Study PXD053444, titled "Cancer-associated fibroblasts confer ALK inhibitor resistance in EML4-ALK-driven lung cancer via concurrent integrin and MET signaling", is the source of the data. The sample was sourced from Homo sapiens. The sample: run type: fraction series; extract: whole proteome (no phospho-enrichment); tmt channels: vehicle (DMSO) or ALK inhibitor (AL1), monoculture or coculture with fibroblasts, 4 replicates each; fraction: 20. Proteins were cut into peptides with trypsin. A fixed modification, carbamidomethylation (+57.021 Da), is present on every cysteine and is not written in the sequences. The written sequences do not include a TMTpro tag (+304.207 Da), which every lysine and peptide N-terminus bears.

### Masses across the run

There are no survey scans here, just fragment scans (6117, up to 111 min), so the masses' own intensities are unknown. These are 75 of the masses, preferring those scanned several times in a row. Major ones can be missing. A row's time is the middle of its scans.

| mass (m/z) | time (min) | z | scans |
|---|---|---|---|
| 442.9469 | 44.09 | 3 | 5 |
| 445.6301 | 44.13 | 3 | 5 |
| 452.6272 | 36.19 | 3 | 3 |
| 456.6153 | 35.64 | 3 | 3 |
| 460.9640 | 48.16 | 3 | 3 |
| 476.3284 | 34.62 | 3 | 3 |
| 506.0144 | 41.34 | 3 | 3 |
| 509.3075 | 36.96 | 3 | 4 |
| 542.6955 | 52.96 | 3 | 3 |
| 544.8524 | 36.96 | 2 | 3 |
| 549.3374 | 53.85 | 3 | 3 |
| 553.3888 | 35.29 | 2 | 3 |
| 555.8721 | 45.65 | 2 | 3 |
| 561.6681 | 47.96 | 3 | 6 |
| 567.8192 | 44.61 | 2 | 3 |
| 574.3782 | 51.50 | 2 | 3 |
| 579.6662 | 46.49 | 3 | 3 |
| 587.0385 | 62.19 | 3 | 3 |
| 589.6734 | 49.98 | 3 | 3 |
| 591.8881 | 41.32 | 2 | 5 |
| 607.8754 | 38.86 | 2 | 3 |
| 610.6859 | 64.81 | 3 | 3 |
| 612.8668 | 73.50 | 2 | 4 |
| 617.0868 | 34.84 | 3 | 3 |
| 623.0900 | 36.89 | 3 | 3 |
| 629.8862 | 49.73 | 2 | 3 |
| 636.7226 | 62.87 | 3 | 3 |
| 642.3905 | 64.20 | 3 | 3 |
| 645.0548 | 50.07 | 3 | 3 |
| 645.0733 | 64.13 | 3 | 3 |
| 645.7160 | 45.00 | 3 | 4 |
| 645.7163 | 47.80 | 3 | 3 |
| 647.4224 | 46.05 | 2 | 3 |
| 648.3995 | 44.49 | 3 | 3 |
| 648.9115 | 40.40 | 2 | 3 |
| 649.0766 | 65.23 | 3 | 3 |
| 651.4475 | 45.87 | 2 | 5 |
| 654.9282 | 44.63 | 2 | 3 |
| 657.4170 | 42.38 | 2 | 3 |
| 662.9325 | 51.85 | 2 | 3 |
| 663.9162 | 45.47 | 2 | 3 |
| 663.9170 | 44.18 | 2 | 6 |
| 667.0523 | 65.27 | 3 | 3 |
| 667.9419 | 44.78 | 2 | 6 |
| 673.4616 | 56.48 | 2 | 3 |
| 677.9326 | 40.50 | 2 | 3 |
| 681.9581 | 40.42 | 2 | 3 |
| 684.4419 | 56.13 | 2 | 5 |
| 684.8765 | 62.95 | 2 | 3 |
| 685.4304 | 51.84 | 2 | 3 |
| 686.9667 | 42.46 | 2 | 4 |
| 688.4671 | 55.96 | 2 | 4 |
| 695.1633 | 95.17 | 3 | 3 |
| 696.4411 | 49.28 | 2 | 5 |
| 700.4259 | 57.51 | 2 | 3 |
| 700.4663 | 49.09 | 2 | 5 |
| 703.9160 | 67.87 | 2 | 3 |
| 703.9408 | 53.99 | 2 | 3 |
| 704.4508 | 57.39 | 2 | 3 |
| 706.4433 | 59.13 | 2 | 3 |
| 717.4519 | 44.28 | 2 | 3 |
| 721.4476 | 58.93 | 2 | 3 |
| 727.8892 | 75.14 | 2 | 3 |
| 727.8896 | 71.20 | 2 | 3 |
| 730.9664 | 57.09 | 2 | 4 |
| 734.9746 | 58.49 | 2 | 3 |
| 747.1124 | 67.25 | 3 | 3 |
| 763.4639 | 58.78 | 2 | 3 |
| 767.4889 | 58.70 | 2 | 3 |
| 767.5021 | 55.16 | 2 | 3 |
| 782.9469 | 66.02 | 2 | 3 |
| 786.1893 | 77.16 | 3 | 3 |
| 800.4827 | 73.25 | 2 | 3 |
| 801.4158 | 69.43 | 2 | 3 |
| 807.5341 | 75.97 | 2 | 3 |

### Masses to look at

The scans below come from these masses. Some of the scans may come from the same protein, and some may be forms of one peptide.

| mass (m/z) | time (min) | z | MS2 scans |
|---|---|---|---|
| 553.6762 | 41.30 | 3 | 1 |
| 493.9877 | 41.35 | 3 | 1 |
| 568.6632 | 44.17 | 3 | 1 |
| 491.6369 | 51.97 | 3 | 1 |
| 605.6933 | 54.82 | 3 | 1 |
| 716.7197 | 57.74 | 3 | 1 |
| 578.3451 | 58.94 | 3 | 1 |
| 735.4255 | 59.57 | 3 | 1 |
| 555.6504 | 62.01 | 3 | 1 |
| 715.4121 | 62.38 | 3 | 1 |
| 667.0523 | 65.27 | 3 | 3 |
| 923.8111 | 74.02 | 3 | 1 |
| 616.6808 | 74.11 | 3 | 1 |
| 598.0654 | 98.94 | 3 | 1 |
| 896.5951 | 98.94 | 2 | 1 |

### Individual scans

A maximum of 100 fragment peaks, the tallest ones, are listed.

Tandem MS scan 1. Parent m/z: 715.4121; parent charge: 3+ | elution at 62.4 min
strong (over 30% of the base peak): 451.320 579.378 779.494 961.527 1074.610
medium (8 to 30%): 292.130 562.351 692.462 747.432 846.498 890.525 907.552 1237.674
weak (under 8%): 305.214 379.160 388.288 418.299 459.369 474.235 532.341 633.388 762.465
Peptide candidates:
1. LNTNVDLYQSLQK (prob. 99%)
Protein: Mitochondrial intermediate peptidase (MIPEP, Q99797)
Fragment ions: 292.130: int. YQ; 305.214: intact tag; 379.160: int. YQS; 418.299: b1; 451.320: y1; 532.341: b2; 562.351: y2-NH3; 579.378: y2; 633.388: b3; 692.462: y3; 747.432: b4; 762.465: y4-NH3; 779.494: y4; 846.498: b5; 890.525: y5-NH3; 907.552: y5; 961.527: b6; 1074.610: b7; 1237.674: b8

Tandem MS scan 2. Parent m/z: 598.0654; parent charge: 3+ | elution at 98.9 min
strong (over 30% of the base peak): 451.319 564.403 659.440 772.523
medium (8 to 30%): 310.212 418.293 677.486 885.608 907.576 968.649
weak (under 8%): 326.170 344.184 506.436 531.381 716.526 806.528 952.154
Peptide candidates:
1. ILQIITELIK (prob. 99%)
Protein: ATP-dependent RNA helicase DHX29 (DHX29, Q7Z478)
Fragment ions: 418.293: b1; 451.319: y1; 531.381: b2; 564.403: y2; 659.440: b3; 677.486: y3; 772.523: b4; 806.528: y4; 885.608: b5; 907.576: y5; 968.649: b6-H2O

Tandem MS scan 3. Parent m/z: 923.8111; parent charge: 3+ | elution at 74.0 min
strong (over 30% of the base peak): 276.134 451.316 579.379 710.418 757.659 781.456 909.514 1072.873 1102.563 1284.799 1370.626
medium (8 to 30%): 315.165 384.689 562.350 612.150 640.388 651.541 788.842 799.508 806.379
Peptide candidates: not identified

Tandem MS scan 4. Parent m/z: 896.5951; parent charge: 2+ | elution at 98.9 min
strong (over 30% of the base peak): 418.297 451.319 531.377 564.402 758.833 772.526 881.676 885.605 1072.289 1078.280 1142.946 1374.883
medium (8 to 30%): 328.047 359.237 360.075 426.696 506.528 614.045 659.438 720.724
Same neutral mass as scan 2, at another charge and at about the same time. Recurring here: scan 2's b1, b2, b3, b4, b5, y1 and y2.
Peptide candidates:
1. ILQIITELIK (prob. 99%)
Protein: ATP-dependent RNA helicase DHX29 (DHX29, Q7Z478)
Fragment ions: 418.297: b1; 451.319: y1; 531.377: b2; 564.402: y2; 659.438: b3; 772.526: b4; 885.605: b5; 1374.883: y9

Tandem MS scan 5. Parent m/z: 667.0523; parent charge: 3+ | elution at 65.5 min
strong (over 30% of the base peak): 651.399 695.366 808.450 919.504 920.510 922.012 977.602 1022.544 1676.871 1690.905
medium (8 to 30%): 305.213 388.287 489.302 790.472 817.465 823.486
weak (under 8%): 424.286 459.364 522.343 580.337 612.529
Peptide candidates:
1. FQDLVDAVRAEK (prob. 90%)
Protein: Thrombospondin-1 (THBS1, P07996)
Fragment ions: 305.213: intact tag; 424.286: a1; 489.302: y6^2; 580.337: b2; 651.399: y3; 695.366: b3; 790.472: y4-NH3; 808.450: b4; 977.602: y6; 1022.544: b6

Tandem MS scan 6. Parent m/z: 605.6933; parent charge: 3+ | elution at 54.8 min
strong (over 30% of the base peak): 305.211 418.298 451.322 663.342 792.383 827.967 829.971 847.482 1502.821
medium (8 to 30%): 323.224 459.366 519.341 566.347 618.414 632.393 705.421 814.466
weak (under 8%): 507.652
Peptide candidates:
1. LTVNDFVRDK (prob. 95%)
Protein: Electrogenic aspartate/glutamate antiporter SLC25A12, mitochondrial (SLC25A12, O75746) (or a close relative)
Fragment ions: 305.211: intact tag; 418.298: b1; 451.322: y1; 519.341: b2; 566.347: y2; 618.414: b3; 705.421: y3-NH3; 847.482: b5

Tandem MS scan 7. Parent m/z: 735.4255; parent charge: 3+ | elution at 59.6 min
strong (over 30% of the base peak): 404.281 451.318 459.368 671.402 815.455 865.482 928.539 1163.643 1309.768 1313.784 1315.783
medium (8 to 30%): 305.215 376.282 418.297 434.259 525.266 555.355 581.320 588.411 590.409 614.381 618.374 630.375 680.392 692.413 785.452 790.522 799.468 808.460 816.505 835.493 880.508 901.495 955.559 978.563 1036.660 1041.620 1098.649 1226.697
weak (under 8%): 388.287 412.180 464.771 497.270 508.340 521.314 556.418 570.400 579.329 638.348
Peptide candidates:
1. VPEANILGQIGHGYK (prob. 99%)
Protein: Short/branched chain specific acyl-CoA dehydrogenase, mitochondrial (ACADSB, P45954)
Fragment ions: 305.215: intact tag; 376.282: a1; 404.281: b1; 412.180: int. PEAN; 451.318: y1; 525.266: int. PEANI; 614.381: y2; 630.375: b3; 638.348: int. PEANIL; 671.402: y3; 808.460: y4; 815.455: b5; 865.482: y5; 928.539: b6; 978.563: y6; 1041.620: b7; 1098.649: b8; 1163.643: y8; 1226.697: b9

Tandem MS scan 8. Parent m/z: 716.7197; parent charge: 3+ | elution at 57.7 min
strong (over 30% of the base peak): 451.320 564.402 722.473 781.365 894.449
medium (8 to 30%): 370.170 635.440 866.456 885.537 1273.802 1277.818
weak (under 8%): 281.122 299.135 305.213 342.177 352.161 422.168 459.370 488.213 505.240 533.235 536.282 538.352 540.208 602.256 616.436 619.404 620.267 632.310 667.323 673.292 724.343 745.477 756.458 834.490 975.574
Peptide candidates:
1. ACMGGLPSNAYSAIK (prob. 99%)
Protein: Cathepsin F (CTSF, Q9UBX1)
Fragment ions: 281.122: int. PSN-H2O; 299.135: int. PSN; 305.213: intact tag; 370.170: int. PSNA; 451.320: y1; 533.235: int. PSNAY; 536.282: b2; 564.402: y2; 620.267: int. PSNAYS; 635.440: y3; 667.323: b3; 722.473: y4; 724.343: b4; 781.365: b5; 866.456: a6; 885.537: y5; 894.449: b6

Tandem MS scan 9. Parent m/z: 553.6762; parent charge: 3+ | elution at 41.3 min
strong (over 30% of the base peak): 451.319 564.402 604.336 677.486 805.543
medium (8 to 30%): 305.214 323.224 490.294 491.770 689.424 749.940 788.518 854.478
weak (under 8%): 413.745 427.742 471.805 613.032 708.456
Peptide candidates:
1. GQNLHQILK (prob. 99%)
Protein: Focadhesin (FOCAD, Q5VW36)
Fragment ions: 305.214: intact tag; 427.742: b5^2; 451.319: y1; 471.805: y5^2; 490.294: b2; 491.770: b6^2; 564.402: y2; 604.336: b3; 677.486: y3; 788.518: y4-NH3; 805.543: y4; 854.478: b5

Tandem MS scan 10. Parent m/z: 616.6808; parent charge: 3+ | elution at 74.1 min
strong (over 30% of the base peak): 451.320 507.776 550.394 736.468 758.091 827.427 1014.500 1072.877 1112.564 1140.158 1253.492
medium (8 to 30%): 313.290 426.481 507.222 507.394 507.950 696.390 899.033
Peptide candidates:
1. LYDMADVWVK (prob. 85%)
2. other (prob. 15%)
Protein: Exocyst complex component 4 (EXOC4, Q96A65)
Fragment ions: 451.320: y1; 550.394: y2; 696.390: b3; 736.468: y3; 827.427: b4; 1112.564: b7

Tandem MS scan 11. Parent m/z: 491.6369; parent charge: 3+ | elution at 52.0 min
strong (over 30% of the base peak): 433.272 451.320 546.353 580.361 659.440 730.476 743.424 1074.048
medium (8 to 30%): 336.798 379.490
Peptide candidates:
1. QLLAYEK (prob. 99%)
Protein: DCC-interacting protein 13-beta (APPL2, Q8NEU8)
Fragment ions: 433.272: b1; 451.320: y1; 546.353: b2; 580.361: y2; 659.440: b3; 730.476: b4; 743.424: y3

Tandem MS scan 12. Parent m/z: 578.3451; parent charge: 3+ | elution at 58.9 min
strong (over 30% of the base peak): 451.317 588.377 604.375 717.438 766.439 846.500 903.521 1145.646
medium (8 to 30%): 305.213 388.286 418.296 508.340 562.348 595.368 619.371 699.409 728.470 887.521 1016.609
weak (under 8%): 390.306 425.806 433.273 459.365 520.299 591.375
Peptide candidates:
1. LWIEGIEHK (prob. 99%)
Protein: Exocyst complex component 4 (EXOC4, Q96A65)
Fragment ions: 305.213: intact tag; 390.306: a1; 418.296: b1; 451.317: y1; 588.377: y2; 604.375: b2; 699.409: y3-H2O; 846.500: b4; 887.521: y5; 903.521: b5; 1016.609: b6; 1145.646: b7

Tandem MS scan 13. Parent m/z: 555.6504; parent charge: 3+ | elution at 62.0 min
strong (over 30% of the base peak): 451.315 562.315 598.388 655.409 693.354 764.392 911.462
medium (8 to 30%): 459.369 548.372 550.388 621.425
Peptide candidates:
1. EQMAFVGFK (prob. 99%)
Protein: Cell migration-inducing and hyaluronan-binding protein (CEMIP, Q8WUJ3)
Fragment ions: 451.315: y1; 562.315: b2; 598.388: y2; 655.409: y3; 693.354: b3; 764.392: b4; 911.462: b5

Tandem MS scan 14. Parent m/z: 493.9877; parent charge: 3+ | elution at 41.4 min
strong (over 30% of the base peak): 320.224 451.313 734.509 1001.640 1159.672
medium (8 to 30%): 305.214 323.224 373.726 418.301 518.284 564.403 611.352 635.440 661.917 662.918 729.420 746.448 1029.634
Peptide candidates:
1. LRGDVAIK (prob. 95%)
Protein: Arfaptin-2 (ARFIP2, P53365)
Fragment ions: 305.214: intact tag; 373.726: b4^2; 418.301: b1; 564.403: y2; 635.440: y3; 729.420: b4-NH3; 734.509: y4; 746.448: b4; 1001.640: a7; 1029.634: b7

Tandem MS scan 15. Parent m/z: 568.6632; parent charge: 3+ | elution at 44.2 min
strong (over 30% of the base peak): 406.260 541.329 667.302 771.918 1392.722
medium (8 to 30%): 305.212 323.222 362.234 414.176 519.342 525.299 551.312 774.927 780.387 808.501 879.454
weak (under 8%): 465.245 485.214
Peptide candidates:
1. CSDIVFARK (prob. 85%)
2. other (prob. 15%)
Protein: Programmed cell death 6-interacting protein (PDCD6IP, Q8WUM4)
Fragment ions: 305.212: intact tag; 465.245: b1; 519.342: y6^2; 667.302: b3; 780.387: b4; 808.501: y4-NH3; 879.454: b5

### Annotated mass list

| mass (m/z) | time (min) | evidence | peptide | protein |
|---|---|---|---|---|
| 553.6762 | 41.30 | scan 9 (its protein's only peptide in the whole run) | GQNLHQILK | FOCAD (rests on one peptide) |
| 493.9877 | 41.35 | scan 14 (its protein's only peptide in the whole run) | LRGDVAIK | ARFIP2 (rests on one peptide) |
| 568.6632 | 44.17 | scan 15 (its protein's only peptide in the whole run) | CSDIVFARK | PDCD6IP (rests on one peptide) |
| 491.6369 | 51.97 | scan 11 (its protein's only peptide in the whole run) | QLLAYEK | APPL2 (rests on one peptide) |
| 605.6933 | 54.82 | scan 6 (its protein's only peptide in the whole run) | LTVNDFVRDK | SLC25A12 (or a close relative) (rests on one peptide) |
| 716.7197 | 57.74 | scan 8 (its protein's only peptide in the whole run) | ACMGGLPSNAYSAIK | CTSF (rests on one peptide) |
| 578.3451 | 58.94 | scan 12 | LWIEGIEHK | EXOC4 |
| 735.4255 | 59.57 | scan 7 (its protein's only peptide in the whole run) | VPEANILGQIGHGYK | ACADSB (rests on one peptide) |
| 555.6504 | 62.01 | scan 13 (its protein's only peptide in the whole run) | EQMAFVGFK | CEMIP (rests on one peptide) |
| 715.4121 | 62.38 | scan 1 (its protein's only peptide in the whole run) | LNTNVDLYQSLQK | MIPEP (rests on one peptide) |
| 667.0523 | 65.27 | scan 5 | FQDLVDAVRAEK | THBS1 |
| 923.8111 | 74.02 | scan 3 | no label | - |
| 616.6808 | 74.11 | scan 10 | LYDMADVWVK | EXOC4 |
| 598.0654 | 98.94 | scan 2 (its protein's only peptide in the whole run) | ILQIITELIK | DHX29 (rests on one peptide) |
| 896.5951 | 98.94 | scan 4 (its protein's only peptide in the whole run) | ILQIITELIK | DHX29 (rests on one peptide) |

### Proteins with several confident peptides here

- Scans 10 and 12: 2 peptides of Exocyst complex component 4 (EXOC4, Q96A65). These scans cover residues 114-122 and 379-388 of its 974 residues.